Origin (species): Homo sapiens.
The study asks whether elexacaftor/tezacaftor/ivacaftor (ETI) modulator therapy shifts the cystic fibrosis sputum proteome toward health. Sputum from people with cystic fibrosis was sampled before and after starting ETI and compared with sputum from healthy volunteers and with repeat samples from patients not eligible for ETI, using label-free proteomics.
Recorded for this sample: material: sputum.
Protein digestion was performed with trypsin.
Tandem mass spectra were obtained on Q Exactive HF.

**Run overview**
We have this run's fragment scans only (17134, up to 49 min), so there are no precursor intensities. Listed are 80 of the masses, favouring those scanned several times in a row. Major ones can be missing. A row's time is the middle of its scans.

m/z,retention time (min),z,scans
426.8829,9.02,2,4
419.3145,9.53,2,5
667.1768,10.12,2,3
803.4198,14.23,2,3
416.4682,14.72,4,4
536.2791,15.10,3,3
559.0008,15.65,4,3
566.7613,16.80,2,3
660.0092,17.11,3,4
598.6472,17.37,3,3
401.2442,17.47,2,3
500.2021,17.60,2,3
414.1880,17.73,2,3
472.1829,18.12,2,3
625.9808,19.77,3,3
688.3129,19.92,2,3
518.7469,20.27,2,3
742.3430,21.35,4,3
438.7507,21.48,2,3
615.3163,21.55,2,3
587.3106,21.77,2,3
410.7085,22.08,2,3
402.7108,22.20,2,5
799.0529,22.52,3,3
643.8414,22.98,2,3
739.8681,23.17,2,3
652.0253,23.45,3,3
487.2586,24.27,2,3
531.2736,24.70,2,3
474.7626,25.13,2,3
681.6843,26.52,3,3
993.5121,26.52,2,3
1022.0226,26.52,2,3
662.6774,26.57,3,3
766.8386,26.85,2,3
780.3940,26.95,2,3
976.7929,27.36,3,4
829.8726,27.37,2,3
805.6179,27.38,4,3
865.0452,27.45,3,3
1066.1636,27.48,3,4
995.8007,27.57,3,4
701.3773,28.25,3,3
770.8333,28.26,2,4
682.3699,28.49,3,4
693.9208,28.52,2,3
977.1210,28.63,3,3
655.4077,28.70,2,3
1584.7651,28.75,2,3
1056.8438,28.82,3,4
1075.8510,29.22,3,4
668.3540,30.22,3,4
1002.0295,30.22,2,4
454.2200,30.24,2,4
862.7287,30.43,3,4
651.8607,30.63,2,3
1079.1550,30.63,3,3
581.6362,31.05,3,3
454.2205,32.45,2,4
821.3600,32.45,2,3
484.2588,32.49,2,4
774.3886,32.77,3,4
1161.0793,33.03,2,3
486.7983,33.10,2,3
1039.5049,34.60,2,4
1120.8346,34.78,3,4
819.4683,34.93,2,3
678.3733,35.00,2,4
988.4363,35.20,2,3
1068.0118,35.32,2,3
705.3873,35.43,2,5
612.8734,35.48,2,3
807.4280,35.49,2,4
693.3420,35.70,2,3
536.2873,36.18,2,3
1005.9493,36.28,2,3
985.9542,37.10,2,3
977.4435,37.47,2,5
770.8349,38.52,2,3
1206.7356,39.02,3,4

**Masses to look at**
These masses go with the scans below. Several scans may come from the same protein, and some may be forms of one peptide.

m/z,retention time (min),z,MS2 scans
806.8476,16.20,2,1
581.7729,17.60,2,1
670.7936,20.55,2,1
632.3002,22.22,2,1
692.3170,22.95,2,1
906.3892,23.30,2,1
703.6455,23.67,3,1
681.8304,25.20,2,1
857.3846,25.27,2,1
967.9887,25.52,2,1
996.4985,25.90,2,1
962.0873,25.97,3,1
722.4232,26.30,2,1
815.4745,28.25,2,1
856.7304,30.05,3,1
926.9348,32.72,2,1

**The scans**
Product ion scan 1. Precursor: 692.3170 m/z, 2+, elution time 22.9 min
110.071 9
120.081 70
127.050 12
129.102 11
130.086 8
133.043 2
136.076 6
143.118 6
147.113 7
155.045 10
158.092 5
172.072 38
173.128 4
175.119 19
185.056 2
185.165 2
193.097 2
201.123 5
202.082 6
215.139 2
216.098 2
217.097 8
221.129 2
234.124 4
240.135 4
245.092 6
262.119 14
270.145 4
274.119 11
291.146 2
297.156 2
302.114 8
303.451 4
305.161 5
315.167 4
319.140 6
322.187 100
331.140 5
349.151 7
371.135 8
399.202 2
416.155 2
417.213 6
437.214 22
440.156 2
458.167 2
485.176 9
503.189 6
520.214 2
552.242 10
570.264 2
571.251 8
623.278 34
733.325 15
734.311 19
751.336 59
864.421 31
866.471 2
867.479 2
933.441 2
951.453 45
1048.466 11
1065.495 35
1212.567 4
Ranked matches:
1. GNFNSIQADDFR, 0.99
Peak identities:
120.081 → immonium F
155.045 → b2-NH3
158.092 → y1-NH3
172.072 → b2
173.128 → int(SI-CO)
175.119 → y1
201.123 → int(SI)
202.082 → int(NS)
234.124 → int(NF-CO)
262.119 → int(NF)
291.146 → a3
297.156 → int(NSI-H2O)
302.114 → b3-NH3
305.161 → y2-NH3
315.167 → int(NSI)
319.140 → b3
322.187 → y2
331.140 → int(FNS-H2O)
349.151 → int(FNS)
416.155 → b4-NH3
437.214 → y3
503.189 → b5-NH3
520.214 → b5
552.242 → y4
623.278 → y5
733.325 → y6-H2O
734.311 → y6-NH3
751.336 → y6
864.421 → y7
933.441 → y8-H2O
951.453 → y8
1048.466 → y9-NH3
1065.495 → y9
1212.567 → y10

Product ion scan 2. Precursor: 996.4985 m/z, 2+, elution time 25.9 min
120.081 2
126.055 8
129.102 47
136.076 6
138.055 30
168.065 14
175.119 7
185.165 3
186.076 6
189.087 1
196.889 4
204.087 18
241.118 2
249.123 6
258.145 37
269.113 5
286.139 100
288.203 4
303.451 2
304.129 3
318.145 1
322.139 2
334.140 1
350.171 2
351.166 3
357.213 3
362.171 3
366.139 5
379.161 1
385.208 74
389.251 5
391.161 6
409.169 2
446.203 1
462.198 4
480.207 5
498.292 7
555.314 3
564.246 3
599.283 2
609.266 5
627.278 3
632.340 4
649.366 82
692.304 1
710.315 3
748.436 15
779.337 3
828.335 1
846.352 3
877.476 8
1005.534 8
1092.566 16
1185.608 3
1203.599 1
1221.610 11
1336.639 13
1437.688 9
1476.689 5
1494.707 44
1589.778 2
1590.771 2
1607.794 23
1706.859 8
Ranked matches:
1. (+57.02)-VEVIGTDESQEVPYTIR, 0.65
2. VE(+57.02)VIGTDESQEVPYTIR, 0.05
Same sequence; the site is what is uncertain.
Peak identities for the first candidate:
129.102 → a1
136.076 → immonium Y
175.119 → y1
258.145 → a2
286.139 → b2
288.203 → y2
357.213 → a3
362.171 → int(PYT)
385.208 → b3
389.251 → y3
498.292 → b4
555.314 → b5
632.340 → y5-NH3
649.366 → y5
748.436 → y6
877.476 → y7
1005.534 → y8
1092.566 → y9
1203.599 → y10-H2O
1221.610 → y10
1336.639 → y11
1437.688 → y12
1476.689 → y13-H2O
1494.707 → y13
1589.778 → y14-H2O
1590.771 → y14-NH3
1607.794 → y14
1706.859 → y15

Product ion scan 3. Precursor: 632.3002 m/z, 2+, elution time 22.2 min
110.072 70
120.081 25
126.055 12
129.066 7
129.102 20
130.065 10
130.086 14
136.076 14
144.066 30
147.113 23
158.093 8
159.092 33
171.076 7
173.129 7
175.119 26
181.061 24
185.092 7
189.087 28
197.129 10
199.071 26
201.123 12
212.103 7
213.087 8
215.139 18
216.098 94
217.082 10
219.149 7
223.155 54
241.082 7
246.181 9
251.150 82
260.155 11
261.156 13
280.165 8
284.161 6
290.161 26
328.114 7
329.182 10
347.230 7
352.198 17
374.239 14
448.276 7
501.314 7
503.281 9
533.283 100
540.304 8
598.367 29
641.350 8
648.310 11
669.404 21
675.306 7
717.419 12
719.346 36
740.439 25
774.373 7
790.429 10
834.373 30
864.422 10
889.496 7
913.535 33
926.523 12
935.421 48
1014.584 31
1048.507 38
Ranked matches:
1. SQLTDADGPFGR, 0.99
Peak identities:
120.081 → immonium F
158.093 → y1-NH3
175.119 → y1
199.071 → b2-NH3
216.098 → b2
329.182 → b3
533.283 → y5
648.310 → y6
719.346 → y7
834.373 → y8
935.421 → y9
1048.507 → y10

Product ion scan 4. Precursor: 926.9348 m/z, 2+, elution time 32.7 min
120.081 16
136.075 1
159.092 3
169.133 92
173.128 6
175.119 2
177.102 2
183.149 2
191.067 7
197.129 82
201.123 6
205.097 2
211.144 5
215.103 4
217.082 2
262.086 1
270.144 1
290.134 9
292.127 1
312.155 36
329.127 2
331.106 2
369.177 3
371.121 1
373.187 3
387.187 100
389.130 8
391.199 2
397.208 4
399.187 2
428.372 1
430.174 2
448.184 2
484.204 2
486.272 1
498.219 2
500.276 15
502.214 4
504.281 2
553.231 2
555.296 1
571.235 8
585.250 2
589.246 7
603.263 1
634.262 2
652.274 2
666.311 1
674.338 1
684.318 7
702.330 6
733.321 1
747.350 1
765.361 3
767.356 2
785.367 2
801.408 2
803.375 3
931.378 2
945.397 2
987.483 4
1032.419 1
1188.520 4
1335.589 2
Ranked matches:
1. SLSEGDITC(+57.02)SVGFIPVDG, 0.90
Peak identities:
120.081 → immonium F
169.133 → int(PV-CO)
173.128 → a2
177.102 → int(GF-CO)
183.149 → int(IP-CO)
191.067 → y2
197.129 → int(PV)
201.123 → b2
205.097 → int(GF)
211.144 → int(IP)
215.103 → int(VD)
217.082 → int(SE)
262.086 → int(TC(+57.02))
270.144 → b3-H2O
290.134 → y3
312.155 → int(PVD)
369.177 → y4-H2O
387.187 → y4
389.130 → int(SEGD)
391.199 → int(SVGF)
399.187 → b4-H2O
448.184 → int(TC(+57.02)SV)
500.276 → y5
571.235 → b6-H2O
589.246 → b6
674.338 → a7
684.318 → b7-H2O
702.330 → b7
785.367 → b8-H2O
803.375 → b8
945.397 → b9-H2O
1188.520 → b12-H2O
1335.589 → b13-H2O

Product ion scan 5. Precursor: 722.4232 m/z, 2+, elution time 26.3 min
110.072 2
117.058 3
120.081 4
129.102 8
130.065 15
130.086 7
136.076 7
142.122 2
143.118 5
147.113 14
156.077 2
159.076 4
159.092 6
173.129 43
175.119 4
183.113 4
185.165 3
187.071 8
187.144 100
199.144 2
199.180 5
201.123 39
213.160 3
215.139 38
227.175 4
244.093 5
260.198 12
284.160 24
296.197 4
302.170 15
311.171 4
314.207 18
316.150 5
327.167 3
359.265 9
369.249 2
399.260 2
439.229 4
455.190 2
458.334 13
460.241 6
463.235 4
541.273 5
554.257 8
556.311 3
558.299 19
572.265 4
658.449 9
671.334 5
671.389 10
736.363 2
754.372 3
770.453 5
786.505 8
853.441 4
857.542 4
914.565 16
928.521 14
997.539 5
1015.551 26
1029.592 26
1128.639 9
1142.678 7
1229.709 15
Ranked matches:
1. TLSLDGAQTVVVIK, 0.99
Peak identities:
129.102 → y1-H2O
130.086 → y1-NH3
147.113 → y1
173.129 → int(LS-CO)
183.113 → int(LS-H2O)
185.165 → int(VI-CO)
187.144 → a2
199.144 → int(VV)
201.123 → int(LS)
213.160 → int(VI)
215.139 → b2
244.093 → int(DGA)
260.198 → y2
284.160 → b3-H2O
296.197 → int(LSL-H2O)
302.170 → b3
314.207 → int(LSL)
316.150 → int(SLD)
359.265 → y3
399.260 → int(TVVV)
458.334 → y4
658.449 → y6
786.505 → y7
857.542 → y8
914.565 → y9
1029.592 → y10
1142.678 → y11
1229.709 → y12

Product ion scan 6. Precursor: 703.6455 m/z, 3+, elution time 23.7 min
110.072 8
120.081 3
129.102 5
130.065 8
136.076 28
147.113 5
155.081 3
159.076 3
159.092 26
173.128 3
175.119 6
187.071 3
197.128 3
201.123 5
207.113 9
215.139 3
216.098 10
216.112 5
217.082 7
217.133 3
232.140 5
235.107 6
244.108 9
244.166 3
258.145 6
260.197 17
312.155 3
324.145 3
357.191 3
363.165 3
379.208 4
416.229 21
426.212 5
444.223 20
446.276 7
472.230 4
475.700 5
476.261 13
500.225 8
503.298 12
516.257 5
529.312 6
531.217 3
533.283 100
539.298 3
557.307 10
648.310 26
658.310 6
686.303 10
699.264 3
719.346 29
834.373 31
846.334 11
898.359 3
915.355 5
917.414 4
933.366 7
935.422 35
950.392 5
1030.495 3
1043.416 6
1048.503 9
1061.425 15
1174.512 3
Compared with scan 3, the neutral mass is about 845.33 Da heavier. Recurring here: scan 3's y1, y5, y6, y7, y8, y9 and y10. Shifted by that mass: scan 3's b2 to 1061.425 (b8 here), b3 to 1174.512 (b9 here).
Ranked matches:
1. YAQHWC(+57.02)SQLTDADGPFGR, 0.99
Peak identities:
110.072 → immonium H
120.081 → immonium F
136.076 → immonium Y
155.081 → int(GP)
159.076 → int(DA-CO)
159.092 → immonium W
175.119 → y1
187.071 → int(DA)
197.128 → int(LT-H2O)
207.113 → a2
215.139 → int(LT)
216.098 → int(SQ)
217.082 → int(TD)
232.140 → y2
235.107 → b2
324.145 → int(HW)
363.165 → b3
379.208 → y3
472.230 → a4
476.261 → y4
500.225 → b4
516.257 → y5-NH3
531.217 → b8 2+
533.283 → y5
648.310 → y6
658.310 → a5
686.303 → b5
719.346 → y7
834.373 → y8
846.334 → b6
915.355 → b7-H2O
917.414 → y9-H2O
933.366 → b7
935.422 → y9
1030.495 → y10-H2O
1043.416 → b8-H2O
1048.503 → y10
1061.425 → b8
1174.512 → b9

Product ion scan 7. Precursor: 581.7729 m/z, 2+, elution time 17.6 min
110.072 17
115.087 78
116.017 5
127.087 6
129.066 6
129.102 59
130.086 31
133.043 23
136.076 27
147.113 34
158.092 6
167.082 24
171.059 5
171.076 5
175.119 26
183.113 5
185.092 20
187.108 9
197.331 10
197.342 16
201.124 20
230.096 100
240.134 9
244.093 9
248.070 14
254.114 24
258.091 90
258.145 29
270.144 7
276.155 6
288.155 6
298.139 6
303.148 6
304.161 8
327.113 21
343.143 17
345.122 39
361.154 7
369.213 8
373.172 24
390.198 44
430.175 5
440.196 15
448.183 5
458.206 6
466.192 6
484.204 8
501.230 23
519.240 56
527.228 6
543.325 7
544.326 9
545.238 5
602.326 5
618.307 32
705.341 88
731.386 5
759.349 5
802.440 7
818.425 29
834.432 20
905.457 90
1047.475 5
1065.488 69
Ranked matches:
1. PC(+57.02)SLSVENEK, 0.99
Peak identities:
129.102 → y1-H2O
130.086 → y1-NH3
133.043 → immonium C(cam)
147.113 → y1
183.113 → int(SL-H2O)
187.108 → int(SV)
201.124 → int(SL)
230.096 → a2
244.093 → int(EN)
248.070 → int(C(+57.02)S)
258.091 → b2
258.145 → y2-H2O
270.144 → int(SLS-H2O)
276.155 → y2
288.155 → int(SLS)
327.113 → b3-H2O
343.143 → int(C(+57.02)SL-H2O)
345.122 → b3
361.154 → int(C(+57.02)SL)
373.172 → y3-NH3
390.198 → y3
440.196 → b4-H2O
448.183 → int(C(+57.02)SLS)
458.206 → b4
501.230 → y4-H2O
519.240 → y4
527.228 → b5-H2O
545.238 → b5
618.307 → y5
705.341 → y6
818.425 → y7
905.457 → y8
1047.475 → y9-H2O
1065.488 → y9

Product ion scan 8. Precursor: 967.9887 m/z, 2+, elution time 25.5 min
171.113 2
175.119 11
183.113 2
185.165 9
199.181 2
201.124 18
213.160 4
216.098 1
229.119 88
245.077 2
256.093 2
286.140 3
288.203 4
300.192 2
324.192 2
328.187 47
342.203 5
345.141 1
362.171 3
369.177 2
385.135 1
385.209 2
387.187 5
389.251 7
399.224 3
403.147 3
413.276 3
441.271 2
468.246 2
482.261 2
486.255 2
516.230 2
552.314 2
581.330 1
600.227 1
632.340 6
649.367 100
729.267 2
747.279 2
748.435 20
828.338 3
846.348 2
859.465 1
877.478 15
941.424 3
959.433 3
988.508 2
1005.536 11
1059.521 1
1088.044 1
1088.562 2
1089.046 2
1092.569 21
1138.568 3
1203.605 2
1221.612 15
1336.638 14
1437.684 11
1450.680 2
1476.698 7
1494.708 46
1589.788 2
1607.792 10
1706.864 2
Ranked matches:
1. VEVIGTDESQEVPYTIR, 0.99
Peak identities:
171.113 → int(IG)
175.119 → y1
185.165 → int(VI-CO)
201.124 → a2
213.160 → int(VI)
216.098 → int(SQ)
229.119 → b2
245.077 → int(DE)
288.203 → y2
300.192 → a3
324.192 → int(EVI-H2O)
328.187 → b3
342.203 → int(EVI)
345.141 → int(ESQ)
362.171 → int(PYT)
387.187 → int(IGTD)
389.251 → y3
399.224 → int(EVIG)
403.147 → int(GTDE)
413.276 → a4
441.271 → b4
552.314 → y4
581.330 → b6-H2O
632.340 → y5-NH3
649.367 → y5
748.435 → y6
859.465 → y7-H2O
877.478 → y7
988.508 → y8-NH3
1005.536 → y8
1092.569 → y9
1203.605 → y10-H2O
1221.612 → y10
1336.638 → y11
1437.684 → y12
1476.698 → y13-H2O
1494.708 → y13
1589.788 → y14-H2O
1607.792 → y14
1706.864 → y15

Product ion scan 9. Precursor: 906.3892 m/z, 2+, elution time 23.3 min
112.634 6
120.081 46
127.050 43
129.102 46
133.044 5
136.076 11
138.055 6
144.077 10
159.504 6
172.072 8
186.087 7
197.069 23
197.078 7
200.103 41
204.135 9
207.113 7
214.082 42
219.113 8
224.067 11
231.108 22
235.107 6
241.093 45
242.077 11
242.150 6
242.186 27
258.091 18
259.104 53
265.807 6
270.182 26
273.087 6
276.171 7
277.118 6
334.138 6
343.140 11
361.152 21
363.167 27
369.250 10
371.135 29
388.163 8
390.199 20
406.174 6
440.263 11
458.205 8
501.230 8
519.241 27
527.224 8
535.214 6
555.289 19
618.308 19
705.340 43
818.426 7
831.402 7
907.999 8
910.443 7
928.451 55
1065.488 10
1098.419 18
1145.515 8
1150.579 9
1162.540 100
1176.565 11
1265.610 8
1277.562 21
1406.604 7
Compared with scan 7, the neutral mass is about 649.23 Da heavier. Shared peaks include scan 7's y3, y4, y5, y6, y7 and y9.
Ranked matches:
1. (+57.02)-NSFEDPC(+57.02)SLSVENEK, 0.85
Peak identities:
120.081 → immonium F
129.102 → y1-H2O
133.044 → immonium C(cam)
144.077 → a1
172.072 → b1
207.113 → int(SF-CO)
231.108 → a2
235.107 → int(SF)
241.093 → b2-H2O
242.077 → b2-NH3
258.091 → int(PC(+57.02))
259.104 → b2
277.118 → int(FE)
361.152 → int(C(+57.02)SL)
388.163 → b3-H2O
390.199 → y3
406.174 → b3
458.205 → int(PC(+57.02)SL)
501.230 → y4-H2O
519.241 → y4
535.214 → b4
618.308 → y5
705.340 → y6
818.426 → y7
1065.488 → y9
1145.515 → y10-NH3
1162.540 → y10
1277.562 → y11
1406.604 → y12

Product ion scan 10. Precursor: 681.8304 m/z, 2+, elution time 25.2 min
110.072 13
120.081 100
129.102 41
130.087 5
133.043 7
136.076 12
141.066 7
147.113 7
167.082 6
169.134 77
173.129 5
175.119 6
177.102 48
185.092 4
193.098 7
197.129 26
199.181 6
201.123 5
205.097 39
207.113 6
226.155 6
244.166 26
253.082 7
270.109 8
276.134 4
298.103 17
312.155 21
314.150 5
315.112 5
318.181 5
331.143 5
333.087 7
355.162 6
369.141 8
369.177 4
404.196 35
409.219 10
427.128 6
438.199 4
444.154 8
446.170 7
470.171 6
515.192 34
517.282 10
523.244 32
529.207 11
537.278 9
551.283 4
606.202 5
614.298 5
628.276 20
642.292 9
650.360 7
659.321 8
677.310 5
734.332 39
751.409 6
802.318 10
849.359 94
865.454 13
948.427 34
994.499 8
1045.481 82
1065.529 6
Ranked matches:
1. GFIPVDGC(+57.02)IC(+57.02)PK, 0.99
Peak identities:
120.081 → immonium F
129.102 → y1-H2O
130.087 → y1-NH3
133.043 → immonium C(cam)
147.113 → y1
169.134 → int(PV-CO)
177.102 → a2
197.129 → int(PV)
205.097 → b2
226.155 → y2-H2O
244.166 → y2
312.155 → int(PVD)
318.181 → b3
331.143 → int(GC(+57.02)I)
333.087 → int(DGC(+57.02))
369.177 → int(PVDG)
404.196 → y3
446.170 → int(DGC(+57.02)I)
517.282 → y4
523.244 → y9 2+
529.207 → int(PVDGC(+57.02))
642.292 → int(PVDGC(+57.02)I)
677.310 → y5
734.332 → y6
849.359 → y7
948.427 → y8
1045.481 → y9

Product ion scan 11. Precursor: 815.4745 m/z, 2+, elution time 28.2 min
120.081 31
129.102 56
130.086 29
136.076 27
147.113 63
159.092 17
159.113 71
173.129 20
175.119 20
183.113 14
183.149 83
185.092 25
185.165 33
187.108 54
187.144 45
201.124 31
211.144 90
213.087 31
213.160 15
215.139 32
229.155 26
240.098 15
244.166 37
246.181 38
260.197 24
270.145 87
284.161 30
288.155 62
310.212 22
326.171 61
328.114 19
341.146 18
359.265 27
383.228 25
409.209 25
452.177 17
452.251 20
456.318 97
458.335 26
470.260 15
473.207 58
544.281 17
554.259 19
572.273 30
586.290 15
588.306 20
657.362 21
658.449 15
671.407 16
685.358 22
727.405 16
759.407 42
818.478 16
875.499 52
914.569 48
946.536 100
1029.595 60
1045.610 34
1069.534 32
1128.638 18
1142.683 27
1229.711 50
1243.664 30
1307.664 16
Compared with scan 5, the neutral mass is about 186.10 Da heavier. The peaks in common include scan 5's y2, y3, y4, y6, y9, y10, y11 and y12.
Ranked matches:
1. SVTLSLDGAQTVVVIK, 0.99
Peak identities:
129.102 → y1-H2O
130.086 → y1-NH3
147.113 → y1
159.113 → a2
187.108 → b2
260.197 → y2
270.145 → b3-H2O
288.155 → b3
359.265 → y3
383.228 → b4-H2O
458.335 → y4
470.260 → b5-H2O
658.449 → y6
914.569 → y9
1029.595 → y10
1142.683 → y11
1229.711 → y12
Probably co-isolated: IPLDM(+15.99)VAGFNTPLVK (2+, m/z 815.95): b2 211.144, y2 246.181, y4 456.318, b5 586.290, y6 671.407, b6 685.358, y7 818.478, y8 875.499, y9 946.536, y10 1045.610, y12 1307.664

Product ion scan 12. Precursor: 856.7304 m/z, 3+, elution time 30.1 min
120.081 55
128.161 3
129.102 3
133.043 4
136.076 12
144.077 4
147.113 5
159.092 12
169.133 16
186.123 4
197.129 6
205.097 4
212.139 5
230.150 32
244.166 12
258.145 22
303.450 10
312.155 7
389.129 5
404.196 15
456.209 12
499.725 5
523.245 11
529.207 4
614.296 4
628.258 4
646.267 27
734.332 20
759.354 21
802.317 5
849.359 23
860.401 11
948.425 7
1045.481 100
Against scan 10, this peptide measures about 1205.52 Da heavier. Shared peaks include that scan's y1, y2, y3, y6, y7, y8, y9 and y9 2+.
Ranked matches:
1. (+57.02)-SLSEGDITC(+57.02)SVGFIPVDGC(+57.02)IC(+57.02)PK, 0.70
Peak identities:
120.081 → immonium F
129.102 → y1-H2O
133.043 → immonium C(cam)
147.113 → y1
169.133 → int(PV-CO)
197.129 → int(PV)
205.097 → int(GF)
230.150 → a2
244.166 → y2
258.145 → b2
312.155 → int(PVD)
389.129 → int(SEGD)
404.196 → y3
456.209 → b4-H2O
523.245 → y9 2+
529.207 → int(PVDGC(+57.02))
628.258 → b6-H2O
646.267 → b6
734.332 → y6
759.354 → b7
849.359 → y7
860.401 → b8
948.425 → y8
1045.481 → y9

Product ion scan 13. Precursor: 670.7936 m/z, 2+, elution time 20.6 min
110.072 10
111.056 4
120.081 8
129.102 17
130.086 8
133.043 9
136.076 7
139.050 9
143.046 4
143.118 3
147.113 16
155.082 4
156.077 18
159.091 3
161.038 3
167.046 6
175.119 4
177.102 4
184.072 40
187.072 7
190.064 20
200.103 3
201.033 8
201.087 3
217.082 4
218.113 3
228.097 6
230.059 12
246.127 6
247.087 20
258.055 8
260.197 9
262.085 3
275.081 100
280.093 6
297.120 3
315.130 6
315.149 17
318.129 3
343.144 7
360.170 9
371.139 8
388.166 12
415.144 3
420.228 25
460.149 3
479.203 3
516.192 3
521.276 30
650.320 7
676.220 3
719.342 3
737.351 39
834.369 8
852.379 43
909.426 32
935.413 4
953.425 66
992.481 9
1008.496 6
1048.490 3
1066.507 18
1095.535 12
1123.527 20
Ranked matches:
1. (+57.02)-C(+57.02)GLTDSETC(+57.02)LK, 0.75
Peak identities:
129.102 → y1-H2O
130.086 → y1-NH3
133.043 → immonium C(cam)
147.113 → y1
190.064 → a1
217.082 → int(TD)
247.087 → a2
260.197 → y2
262.085 → int(TC(+57.02))
275.081 → b2
318.129 → int(SET)
360.170 → a3
388.166 → b3
420.228 → y3
521.276 → y4
650.320 → y5
719.342 → y6-H2O
737.351 → y6
834.369 → y7-H2O
852.379 → y7
935.413 → y8-H2O
953.425 → y8
1048.490 → y9-H2O
1066.507 → y9
1123.527 → y10

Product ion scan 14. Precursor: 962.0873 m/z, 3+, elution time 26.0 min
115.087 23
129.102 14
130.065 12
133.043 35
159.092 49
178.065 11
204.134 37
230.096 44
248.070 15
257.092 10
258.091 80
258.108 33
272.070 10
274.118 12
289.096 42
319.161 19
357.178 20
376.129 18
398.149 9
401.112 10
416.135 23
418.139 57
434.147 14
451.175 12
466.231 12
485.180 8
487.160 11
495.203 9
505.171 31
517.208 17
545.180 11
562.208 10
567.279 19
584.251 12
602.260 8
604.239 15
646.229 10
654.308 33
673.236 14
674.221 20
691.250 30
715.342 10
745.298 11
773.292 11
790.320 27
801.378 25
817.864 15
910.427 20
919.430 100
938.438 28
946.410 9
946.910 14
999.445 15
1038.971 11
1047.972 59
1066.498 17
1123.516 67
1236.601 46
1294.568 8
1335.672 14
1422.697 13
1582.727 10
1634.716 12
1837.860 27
Ranked matches:
1. WSC(+57.02)QEVPC(+57.02)PGTC(+57.02)SVLGGAHFSTFDGK, 0.99
Peak identities:
129.102 → y1-H2O
133.043 → immonium C(cam)
159.092 → immonium W
204.134 → y2
230.096 → int(PC(+57.02)-CO)
248.070 → int(SC(+57.02))
258.091 → int(PC(+57.02))
258.108 → int(QE)
274.118 → b2
289.096 → int(C(+57.02)Q)
319.161 → y3
357.178 → int(QEV)
376.129 → int(SC(+57.02)Q)
416.135 → b3-H2O
418.139 → int(C(+57.02)QE)
434.147 → b3
466.231 → y4
505.171 → int(SC(+57.02)QE)
517.208 → int(C(+57.02)QEV)
545.180 → b4-NH3
562.208 → b4
567.279 → y5
602.260 → int(PGTC(+57.02)SV)
654.308 → y6
673.236 → b5-H2O
674.221 → b5-NH3
691.250 → b5
773.292 → b6-NH3
790.320 → b6
801.378 → y7
910.427 → y18-H2O 2+
919.430 → y18 2+
938.438 → y8
999.445 → y19 2+
1038.971 → y20-H2O 2+
1047.972 → y20 2+
1066.498 → y10
1123.516 → y11
1236.601 → y12
1335.672 → y13
1422.697 → y14
1582.727 → y15
1837.860 → y18

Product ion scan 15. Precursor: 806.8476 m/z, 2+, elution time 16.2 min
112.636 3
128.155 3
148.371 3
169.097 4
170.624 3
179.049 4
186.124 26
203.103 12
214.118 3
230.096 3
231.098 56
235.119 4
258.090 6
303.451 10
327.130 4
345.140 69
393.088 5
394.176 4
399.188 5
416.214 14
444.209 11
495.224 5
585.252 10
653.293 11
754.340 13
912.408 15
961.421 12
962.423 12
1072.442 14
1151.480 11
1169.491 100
Ranked matches:
1. TENVPC(+57.02)GTTGTTC(+57.02)SK, 0.99
Peak identities:
186.124 → int(NV-CO)
203.103 → a2
214.118 → int(NV)
230.096 → int(PC(+57.02)-CO)
231.098 → b2
258.090 → int(PC(+57.02))
327.130 → b3-H2O
345.140 → b3
394.176 → y3
416.214 → a4
444.209 → b4
495.224 → y4
585.252 → y11 2+
653.293 → y6
754.340 → y7
912.408 → y9
1072.442 → y10
1151.480 → y11-H2O
1169.491 → y11

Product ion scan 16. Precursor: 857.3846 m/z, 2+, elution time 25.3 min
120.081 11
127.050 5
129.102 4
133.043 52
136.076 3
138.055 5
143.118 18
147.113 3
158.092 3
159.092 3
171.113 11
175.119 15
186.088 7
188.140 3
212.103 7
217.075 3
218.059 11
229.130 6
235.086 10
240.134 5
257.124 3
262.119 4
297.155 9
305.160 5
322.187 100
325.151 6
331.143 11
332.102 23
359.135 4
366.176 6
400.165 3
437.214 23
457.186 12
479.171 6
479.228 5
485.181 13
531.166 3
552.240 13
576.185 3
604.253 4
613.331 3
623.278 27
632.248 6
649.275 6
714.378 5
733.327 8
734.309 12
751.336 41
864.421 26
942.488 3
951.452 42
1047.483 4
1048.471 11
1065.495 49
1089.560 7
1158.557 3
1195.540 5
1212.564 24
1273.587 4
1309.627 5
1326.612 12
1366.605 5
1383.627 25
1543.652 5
Compared with scan 1, the neutral mass is about 330.14 Da heavier. Recurring here: that scan's y3, y4, y5, y6, y7, y8, y9 and y10. Shifted by that mass: scan 1's b3 to 649.275 (b6 here).
Ranked matches:
1. GLC(+57.02)GNFNSIQADDFR, 0.99
Peak identities:
120.081 → immonium F
133.043 → immonium C(cam)
143.118 → a2
158.092 → y1-NH3
171.113 → b2
175.119 → y1
218.059 → int(C(+57.02)G)
262.119 → int(NF)
305.160 → y2-NH3
322.187 → y2
331.143 → b3
332.102 → int(C(+57.02)GN)
437.214 → y3
479.171 → int(C(+57.02)GNF)
485.181 → b5-NH3
552.240 → y4
623.278 → y5
632.248 → b6-NH3
649.275 → b6
733.327 → y6-H2O
734.309 → y6-NH3
751.336 → y6
864.421 → y7
951.452 → y8
1047.483 → y9-H2O
1048.471 → y9-NH3
1065.495 → y9
1195.540 → y10-NH3
1212.564 → y10
1326.612 → y11
1366.605 → y12-NH3
1383.627 → y12
1543.652 → y13

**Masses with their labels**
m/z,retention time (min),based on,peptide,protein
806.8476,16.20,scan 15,TENVPC(+57.02)GTTGTTC(+57.02)SK,MUC5AC
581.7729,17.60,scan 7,PC(+57.02)SLSVENEK,MUC5AC
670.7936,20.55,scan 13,(+57.02)-C(+57.02)GLTDSETC(+57.02)LK (uncertain),"MUC5AC, if the peptide is right"
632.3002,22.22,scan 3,SQLTDADGPFGR,MUC5AC
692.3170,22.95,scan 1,GNFNSIQADDFR,MUC5AC
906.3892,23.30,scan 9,(+57.02)-NSFEDPC(+57.02)SLSVENEK,MUC5AC
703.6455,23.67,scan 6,YAQHWC(+57.02)SQLTDADGPFGR,MUC5AC
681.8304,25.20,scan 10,GFIPVDGC(+57.02)IC(+57.02)PK,MUC5AC
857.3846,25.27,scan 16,GLC(+57.02)GNFNSIQADDFR,MUC5AC
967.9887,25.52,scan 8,VEVIGTDESQEVPYTIR,MUC5AC
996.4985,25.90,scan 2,(+57.02)-VEVIGTDESQEVPYTIR (uncertain),"MUC5AC, if the peptide is right"
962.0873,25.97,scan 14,WSC(+57.02)QEVPC(+57.02)PGTC(+57.02)SVLGGAHFSTFDGK,MUC5AC
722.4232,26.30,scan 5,TLSLDGAQTVVVIK,MUC5AC
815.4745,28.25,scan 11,SVTLSLDGAQTVVVIK,MUC5AC
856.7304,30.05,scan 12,(+57.02)-SLSEGDITC(+57.02)SVGFIPVDGC(+57.02)IC(+57.02)PK (uncertain),"MUC5AC, if the peptide is right"
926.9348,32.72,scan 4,SLSEGDITC(+57.02)SVGFIPVDG,MUC5AC

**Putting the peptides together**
- Scans 1, 3, 4, 5, 6, 7, 8, 9, 10, 11, 14, 15 and 16: 13 peptides of Mucin-5AC (MUC5AC, P98088). These scans cover residues 423-448, 489-504, 569-583, 611-643, 723-745, 948-962 and 980-996 of its 5654 residues. Scans 2, 12 and 13 may belong here too.